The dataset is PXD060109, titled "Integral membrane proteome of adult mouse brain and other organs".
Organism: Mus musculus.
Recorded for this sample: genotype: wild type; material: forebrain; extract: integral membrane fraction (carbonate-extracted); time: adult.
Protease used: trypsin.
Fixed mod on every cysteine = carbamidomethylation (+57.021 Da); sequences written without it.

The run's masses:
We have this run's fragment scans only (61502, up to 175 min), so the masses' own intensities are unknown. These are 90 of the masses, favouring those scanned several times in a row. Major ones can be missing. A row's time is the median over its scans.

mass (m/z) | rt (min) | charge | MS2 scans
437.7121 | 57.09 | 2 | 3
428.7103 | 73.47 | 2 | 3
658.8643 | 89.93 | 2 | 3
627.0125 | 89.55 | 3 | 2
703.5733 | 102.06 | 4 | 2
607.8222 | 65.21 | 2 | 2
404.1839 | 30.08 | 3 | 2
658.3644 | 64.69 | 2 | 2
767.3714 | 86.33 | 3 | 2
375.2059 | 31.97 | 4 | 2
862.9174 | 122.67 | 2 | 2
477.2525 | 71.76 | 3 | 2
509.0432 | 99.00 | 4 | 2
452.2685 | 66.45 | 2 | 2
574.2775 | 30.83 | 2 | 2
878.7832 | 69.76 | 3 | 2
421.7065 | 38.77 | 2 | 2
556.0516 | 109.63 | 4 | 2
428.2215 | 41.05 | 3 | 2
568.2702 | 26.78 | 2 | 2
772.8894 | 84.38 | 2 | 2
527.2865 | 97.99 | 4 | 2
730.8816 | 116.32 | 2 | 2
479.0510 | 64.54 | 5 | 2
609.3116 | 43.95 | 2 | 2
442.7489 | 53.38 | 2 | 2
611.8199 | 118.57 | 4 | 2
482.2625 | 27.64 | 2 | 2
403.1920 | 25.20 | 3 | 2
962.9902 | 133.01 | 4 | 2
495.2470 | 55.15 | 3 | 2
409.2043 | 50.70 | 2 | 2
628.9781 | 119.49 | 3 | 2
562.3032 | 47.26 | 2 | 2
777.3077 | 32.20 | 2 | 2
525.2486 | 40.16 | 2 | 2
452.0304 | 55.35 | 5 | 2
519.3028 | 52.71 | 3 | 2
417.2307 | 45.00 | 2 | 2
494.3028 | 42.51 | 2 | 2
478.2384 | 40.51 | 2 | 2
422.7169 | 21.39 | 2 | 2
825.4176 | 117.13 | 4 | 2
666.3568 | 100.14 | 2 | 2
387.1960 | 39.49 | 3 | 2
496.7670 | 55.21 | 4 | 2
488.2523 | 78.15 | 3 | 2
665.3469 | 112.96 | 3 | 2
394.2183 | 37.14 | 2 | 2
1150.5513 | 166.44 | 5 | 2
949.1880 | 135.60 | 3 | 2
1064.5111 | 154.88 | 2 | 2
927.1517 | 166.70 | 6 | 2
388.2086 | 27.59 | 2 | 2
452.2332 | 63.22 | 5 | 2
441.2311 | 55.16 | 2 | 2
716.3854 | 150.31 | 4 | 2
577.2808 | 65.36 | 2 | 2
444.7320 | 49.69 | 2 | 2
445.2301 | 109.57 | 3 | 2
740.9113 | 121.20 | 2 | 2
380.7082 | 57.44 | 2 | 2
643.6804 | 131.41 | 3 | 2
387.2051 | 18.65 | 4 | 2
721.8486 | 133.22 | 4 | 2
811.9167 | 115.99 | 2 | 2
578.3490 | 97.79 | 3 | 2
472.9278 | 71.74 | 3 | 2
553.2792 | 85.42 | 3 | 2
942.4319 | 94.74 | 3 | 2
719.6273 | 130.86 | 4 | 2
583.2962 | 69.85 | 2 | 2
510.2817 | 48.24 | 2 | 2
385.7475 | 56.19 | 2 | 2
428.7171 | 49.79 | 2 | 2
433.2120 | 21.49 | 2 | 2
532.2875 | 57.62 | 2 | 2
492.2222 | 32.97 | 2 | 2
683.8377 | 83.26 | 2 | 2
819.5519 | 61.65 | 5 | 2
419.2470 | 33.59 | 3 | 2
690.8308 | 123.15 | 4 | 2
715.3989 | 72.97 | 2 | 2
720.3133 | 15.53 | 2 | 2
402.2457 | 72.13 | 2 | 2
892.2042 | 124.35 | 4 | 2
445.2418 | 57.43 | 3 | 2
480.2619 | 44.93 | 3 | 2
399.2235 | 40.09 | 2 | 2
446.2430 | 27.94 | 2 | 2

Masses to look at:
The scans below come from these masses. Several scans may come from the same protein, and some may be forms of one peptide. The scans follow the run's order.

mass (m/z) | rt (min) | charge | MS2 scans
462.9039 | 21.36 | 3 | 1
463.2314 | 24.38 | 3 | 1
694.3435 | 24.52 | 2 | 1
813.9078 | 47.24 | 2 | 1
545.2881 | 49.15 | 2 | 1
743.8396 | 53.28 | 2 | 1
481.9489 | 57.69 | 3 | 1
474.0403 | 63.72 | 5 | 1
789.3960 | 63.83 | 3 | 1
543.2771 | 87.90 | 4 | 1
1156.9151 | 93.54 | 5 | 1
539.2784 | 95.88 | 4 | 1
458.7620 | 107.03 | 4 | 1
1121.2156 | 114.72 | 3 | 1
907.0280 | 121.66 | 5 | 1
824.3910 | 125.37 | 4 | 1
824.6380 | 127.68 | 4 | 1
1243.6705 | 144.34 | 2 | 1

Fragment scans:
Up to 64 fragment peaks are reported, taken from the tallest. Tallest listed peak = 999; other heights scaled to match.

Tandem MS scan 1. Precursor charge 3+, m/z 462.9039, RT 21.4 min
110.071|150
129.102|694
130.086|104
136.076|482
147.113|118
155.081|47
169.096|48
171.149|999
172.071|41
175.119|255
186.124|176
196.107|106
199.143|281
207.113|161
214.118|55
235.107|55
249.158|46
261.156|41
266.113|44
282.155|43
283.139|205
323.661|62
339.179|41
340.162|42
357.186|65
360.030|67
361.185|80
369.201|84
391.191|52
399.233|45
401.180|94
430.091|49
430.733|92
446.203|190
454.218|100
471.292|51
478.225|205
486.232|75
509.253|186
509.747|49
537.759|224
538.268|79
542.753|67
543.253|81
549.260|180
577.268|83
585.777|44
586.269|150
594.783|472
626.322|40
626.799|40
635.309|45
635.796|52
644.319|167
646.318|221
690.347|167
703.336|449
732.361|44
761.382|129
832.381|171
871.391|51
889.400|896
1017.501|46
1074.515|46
Candidate: VVNGKGEGPASTDR
Match probability: 0.99
Protein: Neuronal cell adhesion molecule (Nrcam, Q810U4)
Marked peaks:
| m/z | ion |
|---|---|
| 155.081 | int(GP) |
| 169.096 | int(PA) |
| 171.149 | a2 |
| 172.071 | int(NG) |
| 175.119 | y1 |
| 186.124 | int(GK) |
| 199.143 | b2 |
| 214.118 | int(VN) |
| 323.661 | y6^2 |
| 357.186 | int(NGKG) |
| 391.191 | y3 |
| 399.233 | int(VNGK) |
| 478.225 | y4 |
| 509.253 | y10^2 |
| 537.759 | y11^2 |
| 549.260 | y5 |
| 585.777 | y12-H2O^2 |
| 586.269 | y12-NH3^2 |
| 594.783 | y12^2 |
| 635.309 | y13-H2O^2 |
| 635.796 | y13-NH3^2 |
| 644.319 | y13^2 |
| 646.318 | y6 |
| 703.336 | y7 |
| 832.381 | y8 |
| 871.391 | y9-H2O |
| 889.400 | y9 |
| 1017.501 | y10 |
| 1074.515 | y11 |

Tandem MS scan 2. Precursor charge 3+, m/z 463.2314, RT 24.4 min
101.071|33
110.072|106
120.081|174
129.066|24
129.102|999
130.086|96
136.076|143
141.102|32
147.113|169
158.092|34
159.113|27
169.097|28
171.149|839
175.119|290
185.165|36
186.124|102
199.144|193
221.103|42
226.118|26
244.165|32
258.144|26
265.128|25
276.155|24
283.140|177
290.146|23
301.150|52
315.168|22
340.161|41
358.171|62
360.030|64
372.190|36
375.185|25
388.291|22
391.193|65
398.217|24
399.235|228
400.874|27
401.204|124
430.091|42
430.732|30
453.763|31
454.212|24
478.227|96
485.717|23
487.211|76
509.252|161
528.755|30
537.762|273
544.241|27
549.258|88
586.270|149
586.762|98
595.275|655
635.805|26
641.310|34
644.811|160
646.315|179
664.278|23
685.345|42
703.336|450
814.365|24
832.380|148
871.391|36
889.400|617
Relative to scan 1, the neutral mass is about 0.98 Da heavier. Recurring here: scan 1's y4, y5, y6, y7, y8, y9, y10^2 and y11^2. Moved by the same mass, divided by the ion's charge: that scan's y12^2 to 595.275, y13^2 to 644.811.
Candidate: VVN[+0.9840]GKGEGPASTDR
Match probability: 0.99
Protein: Neuronal cell adhesion molecule (Nrcam, Q810U4)
Marked peaks:
| m/z | ion |
|---|---|
| 141.102 | int(PA-CO) |
| 158.092 | y1-NH3 |
| 169.097 | int(PA) |
| 171.149 | a2 |
| 175.119 | y1 |
| 186.124 | int(GK) |
| 199.144 | b2 |
| 226.118 | int(GPA) |
| 290.146 | y2 |
| 301.150 | int(N[+0.9840]GK) |
| 315.168 | int(KGE) |
| 358.171 | int(N[+0.9840]GKG) |
| 372.190 | int(GKGE) |
| 391.193 | y3 |
| 478.227 | y4 |
| 509.252 | y10^2 |
| 528.755 | y11-H2O^2 |
| 537.762 | y11^2 |
| 549.258 | y5 |
| 586.270 | y12-H2O^2 |
| 586.762 | y12-NH3^2 |
| 595.275 | y12^2 |
| 635.805 | y13-H2O^2 |
| 644.811 | y13^2 |
| 646.315 | y6 |
| 685.345 | b7 |
| 703.336 | y7 |
| 814.365 | y8-H2O |
| 832.380 | y8 |
| 871.391 | y9-H2O |
| 889.400 | y9 |

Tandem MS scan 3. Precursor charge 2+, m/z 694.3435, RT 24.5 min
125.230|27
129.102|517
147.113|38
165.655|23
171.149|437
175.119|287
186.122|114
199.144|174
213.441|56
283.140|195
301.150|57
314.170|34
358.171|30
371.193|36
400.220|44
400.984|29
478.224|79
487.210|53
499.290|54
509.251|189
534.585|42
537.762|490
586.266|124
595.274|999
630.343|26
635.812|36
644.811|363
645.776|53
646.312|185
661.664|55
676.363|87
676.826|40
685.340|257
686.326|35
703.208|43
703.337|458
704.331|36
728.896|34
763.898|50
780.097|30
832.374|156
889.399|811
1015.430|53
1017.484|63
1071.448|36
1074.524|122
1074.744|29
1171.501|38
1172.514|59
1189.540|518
Same neutral mass as scan 2, in a different charge state and at about the same time. Recurring here: scan 2's y6, y7, y8, y9, y10^2, y11^2, y12^2 and y13^2.
Candidate: VVN[+0.9840]GKGEGPASTDR
Match probability: 0.99
Protein: Neuronal cell adhesion molecule (Nrcam, Q810U4)
Marked peaks:
| m/z | ion |
|---|---|
| 171.149 | a2 |
| 175.119 | y1 |
| 186.122 | int(GK) |
| 199.144 | b2 |
| 301.150 | int(N[+0.9840]GK) |
| 314.170 | b3 |
| 358.171 | int(N[+0.9840]GKG) |
| 371.193 | b4 |
| 400.220 | int(VN[+0.9840]GK) |
| 478.224 | y4 |
| 499.290 | b5 |
| 509.251 | y10^2 |
| 537.762 | y11^2 |
| 586.266 | y12-H2O^2 |
| 595.274 | y12^2 |
| 635.812 | y13-H2O^2 |
| 644.811 | y13^2 |
| 646.312 | y6 |
| 685.340 | b7 |
| 703.337 | y7 |
| 832.374 | y8 |
| 889.399 | y9 |
| 1017.484 | y10 |
| 1074.524 | y11 |
| 1172.514 | y12-NH3 |
| 1189.540 | y12 |

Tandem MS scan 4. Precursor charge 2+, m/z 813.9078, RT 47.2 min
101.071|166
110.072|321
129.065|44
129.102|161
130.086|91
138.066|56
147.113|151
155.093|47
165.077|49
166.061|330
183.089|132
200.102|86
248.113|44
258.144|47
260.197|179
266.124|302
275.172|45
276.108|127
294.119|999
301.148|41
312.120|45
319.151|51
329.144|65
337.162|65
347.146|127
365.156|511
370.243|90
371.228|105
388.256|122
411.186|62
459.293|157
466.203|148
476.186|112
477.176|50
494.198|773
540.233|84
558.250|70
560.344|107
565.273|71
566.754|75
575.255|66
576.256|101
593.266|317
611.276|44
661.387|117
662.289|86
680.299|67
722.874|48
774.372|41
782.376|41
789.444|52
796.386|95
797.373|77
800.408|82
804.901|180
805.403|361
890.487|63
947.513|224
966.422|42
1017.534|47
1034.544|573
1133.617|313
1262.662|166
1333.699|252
Candidate: [+27.9949]-HQAEVSGTQTTAQLK
Match probability: 0.90
Protein: Neuronal cell adhesion molecule (Nrcam, Q810U4)
Marked peaks:
| m/z | ion |
|---|---|
| 101.071 | Q immonium |
| 110.072 | H immonium |
| 129.102 | y1-H2O |
| 130.086 | y1-NH3 |
| 138.066 | a1 |
| 147.113 | y1 |
| 166.061 | b1 |
| 200.102 | int(QA) |
| 260.197 | y2 |
| 266.124 | a2 |
| 276.108 | b2-H2O |
| 294.119 | b2 |
| 301.148 | int(TAQ) |
| 329.144 | int(QAE) |
| 337.162 | a3 |
| 347.146 | b3-H2O |
| 365.156 | b3 |
| 370.243 | y3-H2O |
| 371.228 | y3-NH3 |
| 388.256 | y3 |
| 459.293 | y4 |
| 466.203 | a4 |
| 476.186 | b4-H2O |
| 477.176 | b4-NH3 |
| 494.198 | b4 |
| 560.344 | y5 |
| 565.273 | a5 |
| 575.255 | b5-H2O |
| 576.256 | b11-NH3^2 |
| 593.266 | b5 |
| 611.276 | b12-H2O^2 |
| 661.387 | y6 |
| 662.289 | b6-H2O |
| 680.299 | b6 |
| 722.874 | y14-NH3^2 |
| 789.444 | y7 |
| 804.901 | precursor-H2O^2 |
| 890.487 | y8 |
| 947.513 | y9 |
| 966.422 | b9 |
| 1034.544 | y10 |
| 1133.617 | y11 |
| 1262.662 | y12 |
| 1333.699 | y13 |

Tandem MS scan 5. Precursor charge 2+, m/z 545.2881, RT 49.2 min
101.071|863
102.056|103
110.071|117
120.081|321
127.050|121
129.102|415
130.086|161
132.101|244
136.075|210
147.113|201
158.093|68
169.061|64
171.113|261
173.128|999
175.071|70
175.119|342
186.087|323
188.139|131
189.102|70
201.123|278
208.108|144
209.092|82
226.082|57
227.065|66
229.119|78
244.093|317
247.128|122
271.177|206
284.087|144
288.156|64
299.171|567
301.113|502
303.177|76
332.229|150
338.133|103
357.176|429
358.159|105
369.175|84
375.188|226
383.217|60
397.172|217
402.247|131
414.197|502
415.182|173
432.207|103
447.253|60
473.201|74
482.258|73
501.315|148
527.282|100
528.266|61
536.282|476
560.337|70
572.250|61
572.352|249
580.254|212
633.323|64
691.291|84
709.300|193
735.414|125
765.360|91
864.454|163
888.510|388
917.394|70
Candidate: QPEYAVVQR
Match probability: 0.99
Protein: Neuronal cell adhesion molecule (Nrcam, Q810U4)
Marked peaks:
| m/z | ion |
|---|---|
| 101.071 | a1 |
| 102.056 | E immonium |
| 136.075 | Y immonium |
| 158.093 | y1-NH3 |
| 175.119 | y1 |
| 208.108 | b2-H2O |
| 209.092 | b2-NH3 |
| 303.177 | y2 |
| 338.133 | b3-NH3 |
| 402.247 | y3 |
| 501.315 | y4 |
| 536.282 | precursor-H2O^2 |
| 572.352 | y5 |
| 735.414 | y6 |
| 864.454 | y7 |

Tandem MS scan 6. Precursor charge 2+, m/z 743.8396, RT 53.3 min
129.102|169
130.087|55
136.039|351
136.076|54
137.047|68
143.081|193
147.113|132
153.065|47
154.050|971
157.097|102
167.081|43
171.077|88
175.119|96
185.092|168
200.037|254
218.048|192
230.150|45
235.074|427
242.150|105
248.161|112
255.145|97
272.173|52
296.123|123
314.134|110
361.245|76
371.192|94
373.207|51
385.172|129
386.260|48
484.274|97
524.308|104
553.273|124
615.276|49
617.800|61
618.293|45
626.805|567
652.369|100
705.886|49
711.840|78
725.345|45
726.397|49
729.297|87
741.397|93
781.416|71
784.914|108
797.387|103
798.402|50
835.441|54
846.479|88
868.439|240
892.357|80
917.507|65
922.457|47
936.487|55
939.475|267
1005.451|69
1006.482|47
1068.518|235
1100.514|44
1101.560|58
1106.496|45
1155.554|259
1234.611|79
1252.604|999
Candidate: SM[+15.9949]PSEASEQYLTK
Match probability: 0.99
Protein: Neuronal cell adhesion molecule (Nrcam, Q810U4)
Marked peaks:
| m/z | ion |
|---|---|
| 129.102 | y1-H2O |
| 130.087 | y1-NH3 |
| 136.076 | Y immonium |
| 147.113 | y1 |
| 157.097 | int(PS-CO) |
| 167.081 | int(PS-H2O) |
| 171.077 | b2-CH4SO |
| 185.092 | int(PS) |
| 230.150 | y2-H2O |
| 235.074 | b2 |
| 248.161 | y2 |
| 296.123 | int(PSE-H2O) |
| 314.134 | int(PSE) |
| 361.245 | y3 |
| 385.172 | int(PSEA) |
| 524.308 | y4 |
| 617.800 | y11-H2O^2 |
| 618.293 | y11-NH3^2 |
| 626.805 | y11^2 |
| 652.369 | y5 |
| 711.840 | precursor-CH4SO^2 |
| 781.416 | y6 |
| 868.439 | y7 |
| 922.457 | y8-NH3 |
| 939.475 | y8 |
| 1068.518 | y9 |
| 1155.554 | y10 |
| 1252.604 | y11 |

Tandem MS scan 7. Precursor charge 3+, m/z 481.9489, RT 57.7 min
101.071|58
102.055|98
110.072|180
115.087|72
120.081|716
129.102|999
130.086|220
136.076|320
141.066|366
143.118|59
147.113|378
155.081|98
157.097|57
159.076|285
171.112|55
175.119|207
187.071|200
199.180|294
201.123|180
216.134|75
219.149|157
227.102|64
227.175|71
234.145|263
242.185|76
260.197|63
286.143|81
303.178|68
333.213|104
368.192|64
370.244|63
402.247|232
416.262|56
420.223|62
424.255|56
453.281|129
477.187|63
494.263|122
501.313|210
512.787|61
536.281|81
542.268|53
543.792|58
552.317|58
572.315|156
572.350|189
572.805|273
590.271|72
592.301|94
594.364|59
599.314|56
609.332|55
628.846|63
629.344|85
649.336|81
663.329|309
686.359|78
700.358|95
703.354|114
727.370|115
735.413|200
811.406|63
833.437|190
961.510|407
Relative to scan 5, the neutral mass is about 354.26 Da heavier. The peaks in common include that scan's y1, y2, y3, y4, y5 and y6.
Candidate: IIKQPEYAVVQR
Match probability: 0.99
Protein: Neuronal cell adhesion molecule (Nrcam, Q810U4)
Marked peaks:
| m/z | ion |
|---|---|
| 101.071 | Q immonium |
| 102.055 | E immonium |
| 136.076 | Y immonium |
| 175.119 | y1 |
| 199.180 | a2 |
| 227.175 | b2 |
| 303.178 | y2 |
| 370.244 | int(IKQ) |
| 402.247 | y3 |
| 501.313 | y4 |
| 536.281 | y9-H2O^2 |
| 572.350 | y5 |
| 609.332 | y10^2 |
| 735.413 | y6 |
| 961.510 | y8 |

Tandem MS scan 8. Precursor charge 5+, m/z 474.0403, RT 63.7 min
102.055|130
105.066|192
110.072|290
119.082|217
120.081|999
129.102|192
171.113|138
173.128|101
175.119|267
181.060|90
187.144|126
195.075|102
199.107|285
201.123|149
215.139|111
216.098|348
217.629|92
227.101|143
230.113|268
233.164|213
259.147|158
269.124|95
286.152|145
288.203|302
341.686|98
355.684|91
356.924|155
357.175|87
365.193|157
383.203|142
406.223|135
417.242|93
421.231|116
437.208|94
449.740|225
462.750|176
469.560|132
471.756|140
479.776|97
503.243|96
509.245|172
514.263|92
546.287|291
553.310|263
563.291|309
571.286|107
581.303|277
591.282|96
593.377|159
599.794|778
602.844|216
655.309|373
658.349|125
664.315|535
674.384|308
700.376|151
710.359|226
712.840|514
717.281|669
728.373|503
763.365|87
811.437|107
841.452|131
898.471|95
Candidate: ERPPTFLTPEGNESHKEELR
Match probability: 0.99
Protein: Neuronal cell adhesion molecule (Nrcam, Q810U4)
Marked peaks:
| m/z | ion |
|---|---|
| 102.055 | a1 |
| 110.072 | H immonium |
| 120.081 | F immonium |
| 171.113 | int(PT-CO) |
| 175.119 | y1 |
| 187.144 | int(LT-CO) |
| 199.107 | int(PT) |
| 215.139 | int(LT) |
| 227.101 | int(PE) |
| 269.124 | b2-NH3 |
| 286.152 | b2 |
| 288.203 | y2 |
| 355.684 | b6-H2O^2 |
| 365.193 | b3-H2O |
| 383.203 | b3 |
| 406.223 | y6^2 |
| 417.242 | y3 |
| 421.231 | b7^2 |
| 449.740 | y7^2 |
| 462.750 | b8-H2O^2 |
| 471.756 | b8^2 |
| 509.245 | y13^3 |
| 514.263 | y8^2 |
| 546.287 | y4 |
| 553.310 | a5 |
| 563.291 | b5-H2O |
| 571.286 | y9^2 |
| 581.303 | b5 |
| 591.282 | y10-NH3^2 |
| 599.794 | y10^2 |
| 655.309 | y11-H2O^2 |
| 664.315 | y11^2 |
| 674.384 | y5 |
| 700.376 | a6 |
| 710.359 | b6-H2O |
| 712.840 | y12^2 |
| 728.373 | b6 |
| 763.365 | y13^2 |
| 811.437 | y6 |
| 841.452 | b7 |
| 898.471 | y7 |

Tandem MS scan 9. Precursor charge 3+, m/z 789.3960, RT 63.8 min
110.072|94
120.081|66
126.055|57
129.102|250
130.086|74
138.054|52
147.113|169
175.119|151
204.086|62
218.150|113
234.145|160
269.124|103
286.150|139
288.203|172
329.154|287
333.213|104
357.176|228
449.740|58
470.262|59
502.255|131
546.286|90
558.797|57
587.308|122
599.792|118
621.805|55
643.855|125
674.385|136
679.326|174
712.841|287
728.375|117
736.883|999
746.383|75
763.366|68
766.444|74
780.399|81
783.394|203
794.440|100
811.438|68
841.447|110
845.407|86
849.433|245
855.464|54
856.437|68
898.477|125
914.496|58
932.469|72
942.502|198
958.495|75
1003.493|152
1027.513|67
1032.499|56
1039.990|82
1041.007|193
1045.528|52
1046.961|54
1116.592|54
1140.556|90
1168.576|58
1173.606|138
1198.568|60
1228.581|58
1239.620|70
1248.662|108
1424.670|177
The same neutral mass as scan 8, at another charge and at about the same time. Shared peaks include scan 8's y4, y5, y6, y7, y7^2, y10^2, y12^2 and y13^2.
Candidate: ERPPTFLTPEGNESHKEELR
Match probability: 0.99
Protein: Neuronal cell adhesion molecule (Nrcam, Q810U4)
Marked peaks:
| m/z | ion |
|---|---|
| 110.072 | H immonium |
| 120.081 | F immonium |
| 175.119 | y1 |
| 269.124 | b2-NH3 |
| 286.150 | b2 |
| 288.203 | y2 |
| 449.740 | y7^2 |
| 546.286 | y4 |
| 599.792 | y10^2 |
| 674.385 | y5 |
| 712.841 | y12^2 |
| 728.375 | b6 |
| 746.383 | y19^3 |
| 763.366 | y13^2 |
| 783.394 | precursor-H2O^3 |
| 811.438 | y6 |
| 841.447 | b7 |
| 898.477 | y7 |
| 942.502 | b8 |
| 1027.513 | y8 |
| 1032.499 | y18-NH3^2 |
| 1039.990 | b18^2 |
| 1041.007 | y18^2 |
| 1198.568 | y10 |
| 1424.670 | y12 |

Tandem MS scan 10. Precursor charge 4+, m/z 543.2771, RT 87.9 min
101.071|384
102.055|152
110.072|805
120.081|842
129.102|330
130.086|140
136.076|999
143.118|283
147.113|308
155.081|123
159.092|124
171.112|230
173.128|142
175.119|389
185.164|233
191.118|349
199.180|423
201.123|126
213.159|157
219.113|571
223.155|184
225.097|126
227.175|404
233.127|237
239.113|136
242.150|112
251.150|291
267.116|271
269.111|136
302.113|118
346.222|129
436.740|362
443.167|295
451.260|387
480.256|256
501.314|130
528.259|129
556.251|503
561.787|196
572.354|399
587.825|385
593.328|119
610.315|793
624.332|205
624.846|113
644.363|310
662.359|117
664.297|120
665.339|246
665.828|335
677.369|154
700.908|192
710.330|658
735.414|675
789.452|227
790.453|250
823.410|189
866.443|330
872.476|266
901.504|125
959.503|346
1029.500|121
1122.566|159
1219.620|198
Candidate: THGM[+15.9949]LPGLQPYSHYALNVR
Match probability: 0.99
Protein: Neuronal cell adhesion molecule (Nrcam, Q810U4)
Marked peaks:
| m/z | ion |
|---|---|
| 101.071 | Q immonium |
| 110.072 | H immonium |
| 136.076 | Y immonium |
| 143.118 | int(GL-CO) |
| 155.081 | int(PG) |
| 171.112 | int(GL) |
| 175.119 | y1 |
| 225.097 | int(SH) |
| 239.113 | b2 |
| 242.150 | int(LQ) |
| 436.740 | y7^2 |
| 443.167 | b4 |
| 480.256 | y8^2 |
| 501.314 | y4 |
| 528.259 | a5 |
| 556.251 | b5 |
| 561.787 | y9^2 |
| 572.354 | y5 |
| 610.315 | y10^2 |
| 665.339 | y11-H2O^2 |
| 665.828 | y11-NH3^2 |
| 710.330 | b7 |
| 735.414 | y6 |
| 823.410 | b8 |
| 872.476 | y7 |
| 959.503 | y8 |
| 1122.566 | y9 |
| 1219.620 | y10 |

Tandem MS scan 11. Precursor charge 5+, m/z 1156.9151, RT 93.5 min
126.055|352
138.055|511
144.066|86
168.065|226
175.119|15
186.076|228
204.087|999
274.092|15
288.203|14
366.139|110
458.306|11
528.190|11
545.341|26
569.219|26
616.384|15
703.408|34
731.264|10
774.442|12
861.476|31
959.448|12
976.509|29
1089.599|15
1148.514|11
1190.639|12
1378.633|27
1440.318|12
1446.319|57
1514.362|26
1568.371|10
Candidate: unidentified

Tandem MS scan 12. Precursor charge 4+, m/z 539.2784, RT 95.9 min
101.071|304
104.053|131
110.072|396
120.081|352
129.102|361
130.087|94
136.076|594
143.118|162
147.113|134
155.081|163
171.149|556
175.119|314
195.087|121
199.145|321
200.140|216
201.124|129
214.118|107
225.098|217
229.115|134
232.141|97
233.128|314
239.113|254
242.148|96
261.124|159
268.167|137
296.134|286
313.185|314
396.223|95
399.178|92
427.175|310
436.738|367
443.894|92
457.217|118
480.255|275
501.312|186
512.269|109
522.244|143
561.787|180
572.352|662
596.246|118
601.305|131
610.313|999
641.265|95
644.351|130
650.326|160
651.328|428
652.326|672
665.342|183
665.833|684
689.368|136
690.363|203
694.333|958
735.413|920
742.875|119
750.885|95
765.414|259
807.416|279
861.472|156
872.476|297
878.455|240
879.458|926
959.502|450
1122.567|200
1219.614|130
Relative to scan 10, the neutral mass is about 15.99 Da lighter. Shared peaks include scan 10's y7, y7^2, y8, y8^2, y9, y9^2, y10 and y10^2. Moved by the same mass: scan 10's b4 to 427.175, b7 to 694.333, b8 to 807.416.
Candidate: THGMLPGLQPYSHYALNVR
Match probability: 0.99
Protein: Neuronal cell adhesion molecule (Nrcam, Q810U4)
Marked peaks:
| m/z | ion |
|---|---|
| 101.071 | Q immonium |
| 104.053 | M immonium |
| 110.072 | H immonium |
| 136.076 | Y immonium |
| 155.081 | int(PG) |
| 175.119 | y1 |
| 195.087 | int(HG) |
| 214.118 | int(NV) |
| 225.098 | int(SH) |
| 233.128 | int(PY-CO) |
| 239.113 | b2 |
| 242.148 | int(LQ) |
| 261.124 | int(PY) |
| 268.167 | int(LPG) |
| 296.134 | b3 |
| 396.223 | int(PGLQ) |
| 399.178 | a4 |
| 427.175 | b4 |
| 436.738 | y7^2 |
| 480.255 | y8^2 |
| 501.312 | y4 |
| 522.244 | b5-H2O |
| 561.787 | y9^2 |
| 572.352 | y5 |
| 601.305 | y10-H2O^2 |
| 610.313 | y10^2 |
| 665.342 | y11-H2O^2 |
| 665.833 | y11-NH3^2 |
| 694.333 | b7 |
| 735.413 | y6 |
| 750.885 | y13-NH3^2 |
| 807.416 | b8 |
| 872.476 | y7 |
| 959.502 | y8 |
| 1122.567 | y9 |
| 1219.614 | y10 |

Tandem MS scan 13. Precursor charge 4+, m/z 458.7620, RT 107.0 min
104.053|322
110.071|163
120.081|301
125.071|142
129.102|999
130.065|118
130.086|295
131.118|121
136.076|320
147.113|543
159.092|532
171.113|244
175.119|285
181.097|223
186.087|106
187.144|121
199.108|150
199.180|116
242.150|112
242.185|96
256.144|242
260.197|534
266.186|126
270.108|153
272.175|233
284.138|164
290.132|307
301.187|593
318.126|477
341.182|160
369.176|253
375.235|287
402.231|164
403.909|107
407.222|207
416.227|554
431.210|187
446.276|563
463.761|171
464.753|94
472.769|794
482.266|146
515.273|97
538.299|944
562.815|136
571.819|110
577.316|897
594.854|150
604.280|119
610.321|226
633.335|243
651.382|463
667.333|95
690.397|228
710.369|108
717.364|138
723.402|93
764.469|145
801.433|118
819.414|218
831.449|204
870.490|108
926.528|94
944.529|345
Candidate: VKHDHTLIPTIMWLK
Match probability: 0.99
Protein: Neuronal cell adhesion molecule (Nrcam, Q810U4)
Marked peaks:
| m/z | ion |
|---|---|
| 104.053 | M immonium |
| 110.071 | H immonium |
| 129.102 | y1-H2O |
| 130.086 | y1-NH3 |
| 147.113 | y1 |
| 159.092 | W immonium |
| 242.185 | y2-H2O |
| 260.197 | y2 |
| 407.222 | b7-H2O^2 |
| 416.227 | b7^2 |
| 431.210 | int(IMW) |
| 446.276 | y3 |
| 463.761 | b8-H2O^2 |
| 472.769 | b8^2 |
| 562.815 | b10-H2O^2 |
| 571.819 | b10^2 |
| 577.316 | y4 |
| 690.397 | y5 |
| 831.449 | b7 |
| 870.490 | y7-H2O |
| 926.528 | b8-H2O |
| 944.529 | b8 |

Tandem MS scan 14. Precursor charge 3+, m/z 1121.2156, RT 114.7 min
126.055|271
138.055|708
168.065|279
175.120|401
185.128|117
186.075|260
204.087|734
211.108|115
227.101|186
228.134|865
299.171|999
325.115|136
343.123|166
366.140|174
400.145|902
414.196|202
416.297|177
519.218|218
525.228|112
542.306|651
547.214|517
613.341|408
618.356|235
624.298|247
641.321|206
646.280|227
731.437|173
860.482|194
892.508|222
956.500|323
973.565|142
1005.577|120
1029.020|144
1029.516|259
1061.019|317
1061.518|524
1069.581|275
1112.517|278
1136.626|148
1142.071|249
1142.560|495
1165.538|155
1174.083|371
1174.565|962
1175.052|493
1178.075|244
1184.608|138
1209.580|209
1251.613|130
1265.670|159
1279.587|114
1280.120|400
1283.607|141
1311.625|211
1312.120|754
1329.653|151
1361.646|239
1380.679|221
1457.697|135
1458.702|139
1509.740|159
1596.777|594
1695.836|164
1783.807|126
Candidate: VQALNDVGFAPEPAAVMGHSGEDLPM[+15.9949]VAPGNVR
Match probability: 0.90
Protein: Neuronal cell adhesion molecule (Nrcam, Q810U4)
Marked peaks:
| m/z | ion |
|---|---|
| 175.120 | y1 |
| 211.108 | b2-NH3 |
| 228.134 | b2 |
| 299.171 | b3 |
| 414.196 | int(ALND) |
| 542.306 | y5 |
| 613.341 | y6 |
| 624.298 | b6-NH3 |
| 641.321 | b6 |
| 956.500 | y9 |
| 1005.577 | y10-CH4SO |
| 1029.020 | y21-CH4SO^2 |
| 1029.516 | y21-CH4SO^2+i |
| 1061.019 | y21^2 |
| 1061.518 | y21^2+i |
| 1069.581 | y10 |
| 1165.538 | y23-NH3^2 |
| 1184.608 | y11 |
| 1209.580 | y24^2 |
| 1311.625 | y26^2 |
| 1457.697 | y14 |
| 1458.702 | y14+i |

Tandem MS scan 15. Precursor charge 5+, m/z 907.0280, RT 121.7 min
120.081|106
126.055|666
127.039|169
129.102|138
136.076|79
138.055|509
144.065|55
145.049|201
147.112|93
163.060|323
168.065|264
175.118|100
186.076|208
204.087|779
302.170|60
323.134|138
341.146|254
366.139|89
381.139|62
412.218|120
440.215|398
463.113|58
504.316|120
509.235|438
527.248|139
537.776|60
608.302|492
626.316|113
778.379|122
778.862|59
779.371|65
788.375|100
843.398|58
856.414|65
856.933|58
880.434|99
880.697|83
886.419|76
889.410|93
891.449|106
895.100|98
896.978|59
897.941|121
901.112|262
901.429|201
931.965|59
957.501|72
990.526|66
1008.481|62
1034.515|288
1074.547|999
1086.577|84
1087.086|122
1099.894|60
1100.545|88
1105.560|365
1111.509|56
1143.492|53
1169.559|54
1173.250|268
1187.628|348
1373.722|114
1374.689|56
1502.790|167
Candidate: N[+1216.4229]GTHFDIDKDPLVTMKPGSGTLVINIMSEGK
Match probability: 0.90
Protein: Neuronal cell adhesion molecule (Nrcam, Q810U4)
Marked peaks:
| m/z | ion |
|---|---|
| 120.081 | F immonium |
| 129.102 | y1-H2O |
| 138.055 | oxonium HexNAc fragment |
| 144.065 | oxonium HexNAc fragment |
| 147.112 | y1 |
| 168.065 | oxonium HexNAc-2H2O |
| 186.076 | oxonium HexNAc-H2O |
| 204.087 | oxonium HexNAc |
| 366.139 | oxonium HexHexNAc |
| 778.379 | y7 |
| 891.449 | y8 |
| 897.941 | b16-H2O^2 |
| 990.526 | y9 |
| 1086.577 | y21^2 |
| 1087.086 | y21^2+i |
| 1105.560 | Y0^3 |
| 1143.492 | b10 |
| 1173.250 | Y1^3 |
| 1187.628 | y11-NH3 |
| 1373.722 | b26-H2O^2 |
| 1502.790 | y15 |

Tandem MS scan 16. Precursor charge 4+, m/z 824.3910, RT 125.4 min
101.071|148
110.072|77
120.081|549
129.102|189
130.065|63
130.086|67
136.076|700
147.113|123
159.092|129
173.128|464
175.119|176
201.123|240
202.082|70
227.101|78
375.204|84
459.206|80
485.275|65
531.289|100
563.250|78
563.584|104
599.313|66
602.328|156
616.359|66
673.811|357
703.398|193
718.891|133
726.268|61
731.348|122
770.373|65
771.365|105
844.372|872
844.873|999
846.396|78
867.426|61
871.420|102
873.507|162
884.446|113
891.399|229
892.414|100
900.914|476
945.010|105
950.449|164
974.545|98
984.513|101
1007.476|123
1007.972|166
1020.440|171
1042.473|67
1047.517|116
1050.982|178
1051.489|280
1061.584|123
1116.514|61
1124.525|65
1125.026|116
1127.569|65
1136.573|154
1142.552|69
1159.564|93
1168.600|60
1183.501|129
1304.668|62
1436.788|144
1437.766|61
Candidate: VSQGLNGDLYFSNVLPEDTREDYICYAR
Match probability: 0.90
Protein: Neuronal cell adhesion molecule (Nrcam, Q810U4)
Marked peaks:
| m/z | ion |
|---|---|
| 101.071 | Q immonium |
| 120.081 | F immonium |
| 136.076 | Y immonium |
| 175.119 | y1 |
| 202.082 | int(SN) |
| 227.101 | int(PE) |
| 485.275 | b5 |
| 563.250 | y13^3 |
| 563.584 | y13^3+i |
| 599.313 | b6 |
| 673.811 | y10^2 |
| 771.365 | b8 |
| 844.372 | y13^2 |
| 844.873 | y13^2+i |
| 867.426 | b9-NH3 |
| 884.446 | b9 |
| 892.414 | y14-NH3^2 |
| 900.914 | y14^2 |
| 950.449 | y15^2 |
| 1007.476 | y16^2 |
| 1007.972 | y16^2+i |
| 1042.473 | y17-NH3^2 |
| 1047.517 | b10 |
| 1050.982 | y17^2 |
| 1051.489 | y17^2+i |
| 1124.525 | y18^2 |
| 1125.026 | y18^2+i |
| 1159.564 | b21-NH3^2 |

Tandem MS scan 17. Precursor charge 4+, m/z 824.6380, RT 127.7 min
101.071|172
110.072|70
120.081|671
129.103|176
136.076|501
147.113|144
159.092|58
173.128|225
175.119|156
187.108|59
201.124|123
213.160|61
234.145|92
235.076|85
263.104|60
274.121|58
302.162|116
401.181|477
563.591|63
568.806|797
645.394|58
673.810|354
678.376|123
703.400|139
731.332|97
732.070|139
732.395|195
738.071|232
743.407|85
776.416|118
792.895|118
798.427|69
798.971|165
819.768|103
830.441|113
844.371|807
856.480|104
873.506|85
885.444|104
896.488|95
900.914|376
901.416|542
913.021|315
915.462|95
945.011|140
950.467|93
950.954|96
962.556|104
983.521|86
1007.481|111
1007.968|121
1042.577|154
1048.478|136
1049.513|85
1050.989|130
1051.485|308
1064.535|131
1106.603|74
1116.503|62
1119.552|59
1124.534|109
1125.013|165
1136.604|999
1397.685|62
Candidate: VSQGLN[+0.9840]GDLYFSNVLPEDTREDYICYAR
Match probability: 0.35
Runners-up: VSQGLNGDLYFSN[+0.9840]VLPEDTREDYICYAR (prob. 0.35); VSQGLNGDLYFSNVLPEDTREDYICYAR via the M+1 peak (prob. 0.05)
Protein: Neuronal cell adhesion molecule (Nrcam, Q810U4), if the peptide is right
Marked peaks, taking the likeliest candidate:
| m/z | ion |
|---|---|
| 101.071 | Q immonium |
| 120.081 | F immonium |
| 136.076 | Y immonium |
| 175.119 | y1 |
| 187.108 | b2 |
| 401.181 | int(RED) |
| 673.810 | y10^2 |
| 731.332 | y11^2 |
| 844.371 | y13^2 |
| 885.444 | b9 |
| 900.914 | y14^2 |
| 901.416 | y14^2+i |
| 950.467 | y15^2 |
| 1007.481 | y16^2 |
| 1048.478 | b10 |
| 1050.989 | y17^2 |
| 1051.485 | y17^2+i |
| 1124.534 | y18^2 |

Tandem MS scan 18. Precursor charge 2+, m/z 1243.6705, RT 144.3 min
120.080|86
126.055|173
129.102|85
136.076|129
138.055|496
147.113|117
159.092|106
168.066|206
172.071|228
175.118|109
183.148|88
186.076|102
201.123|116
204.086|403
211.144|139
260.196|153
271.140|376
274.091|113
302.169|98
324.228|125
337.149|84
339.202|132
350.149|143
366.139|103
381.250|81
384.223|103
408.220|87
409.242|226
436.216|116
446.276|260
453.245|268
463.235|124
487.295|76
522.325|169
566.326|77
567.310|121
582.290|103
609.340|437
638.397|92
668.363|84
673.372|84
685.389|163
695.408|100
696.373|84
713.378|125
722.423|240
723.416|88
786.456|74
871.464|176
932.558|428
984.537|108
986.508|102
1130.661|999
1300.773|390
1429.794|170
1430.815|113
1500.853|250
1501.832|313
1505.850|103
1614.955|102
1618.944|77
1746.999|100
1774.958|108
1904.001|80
Candidate: GNVLSLECIAEGLPTPIIYWIK
Match probability: 0.99
Protein: Neuronal cell adhesion molecule (Nrcam, Q810U4)
Marked peaks:
| m/z | ion |
|---|---|
| 129.102 | y1-H2O |
| 136.076 | Y immonium |
| 147.113 | y1 |
| 159.092 | W immonium |
| 172.071 | b2 |
| 183.148 | int(LP-CO) |
| 201.123 | int(LS) |
| 211.144 | int(LP) |
| 260.196 | y2 |
| 271.140 | b3 |
| 324.228 | int(PII) |
| 350.149 | int(YW) |
| 384.223 | b4 |
| 409.242 | int(LPTP) |
| 446.276 | y3 |
| 453.245 | b5-H2O |
| 463.235 | int(IYW) |
| 487.295 | int(PIIY) |
| 522.325 | int(PTPII) |
| 566.326 | b6-H2O |
| 567.310 | b6-NH3 |
| 609.340 | y4 |
| 673.372 | int(PIIYW) |
| 685.389 | a7 |
| 713.378 | b7 |
| 722.423 | y5 |
| 786.456 | int(PIIYWI) |
| 932.558 | y7 |
| 986.508 | b9 |
| 1130.661 | y9 |
| 1300.773 | y11 |
| 1429.794 | y12 |
| 1500.853 | y13 |

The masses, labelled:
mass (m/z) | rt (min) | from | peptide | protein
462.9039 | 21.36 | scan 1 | VVNGKGEGPASTDR | Nrcam
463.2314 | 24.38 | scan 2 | VVN[+0.9840]GKGEGPASTDR | Nrcam
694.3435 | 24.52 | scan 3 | VVN[+0.9840]GKGEGPASTDR | Nrcam
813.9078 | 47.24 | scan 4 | [+27.9949]-HQAEVSGTQTTAQLK | Nrcam
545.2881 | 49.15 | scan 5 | QPEYAVVQR | Nrcam
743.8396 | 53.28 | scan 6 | SM[+15.9949]PSEASEQYLTK | Nrcam
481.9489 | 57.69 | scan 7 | IIKQPEYAVVQR | Nrcam
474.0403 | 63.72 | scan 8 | ERPPTFLTPEGNESHKEELR | Nrcam
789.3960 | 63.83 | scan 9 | ERPPTFLTPEGNESHKEELR | Nrcam
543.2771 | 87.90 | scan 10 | THGM[+15.9949]LPGLQPYSHYALNVR | Nrcam
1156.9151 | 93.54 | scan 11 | unknown | -
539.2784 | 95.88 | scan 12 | THGMLPGLQPYSHYALNVR | Nrcam
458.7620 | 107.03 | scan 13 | VKHDHTLIPTIMWLK | Nrcam
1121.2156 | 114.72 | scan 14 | VQALNDVGFAPEPAAVMGHSGEDLPM[+15.9949]VAPGNVR | Nrcam
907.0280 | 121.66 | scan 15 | N[+1216.4229]GTHFDIDKDPLVTMKPGSGTLVINIMSEGK | Nrcam
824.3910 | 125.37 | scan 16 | VSQGLNGDLYFSNVLPEDTREDYICYAR | Nrcam
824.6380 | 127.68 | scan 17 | VSQGLN[+0.9840]GDLYFSNVLPEDTREDYICYAR (only a guess) | Nrcam, if the peptide is right
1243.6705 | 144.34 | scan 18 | GNVLSLECIAEGLPTPIIYWIK | Nrcam

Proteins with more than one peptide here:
- Scans 1, 2, 3, 4, 5, 6, 7, 8, 9, 10, 12, 13, 14, 15, 16 and 18: 12 peptides of Neuronal cell adhesion molecule (Nrcam, Q810U4). These scans cover residues 77-107, 188-215, 259-300, 542-553, 563-577, 690-704, 724-736, 815-847 and 905-937 of its 1256 residues. Scan 17 may belong here too.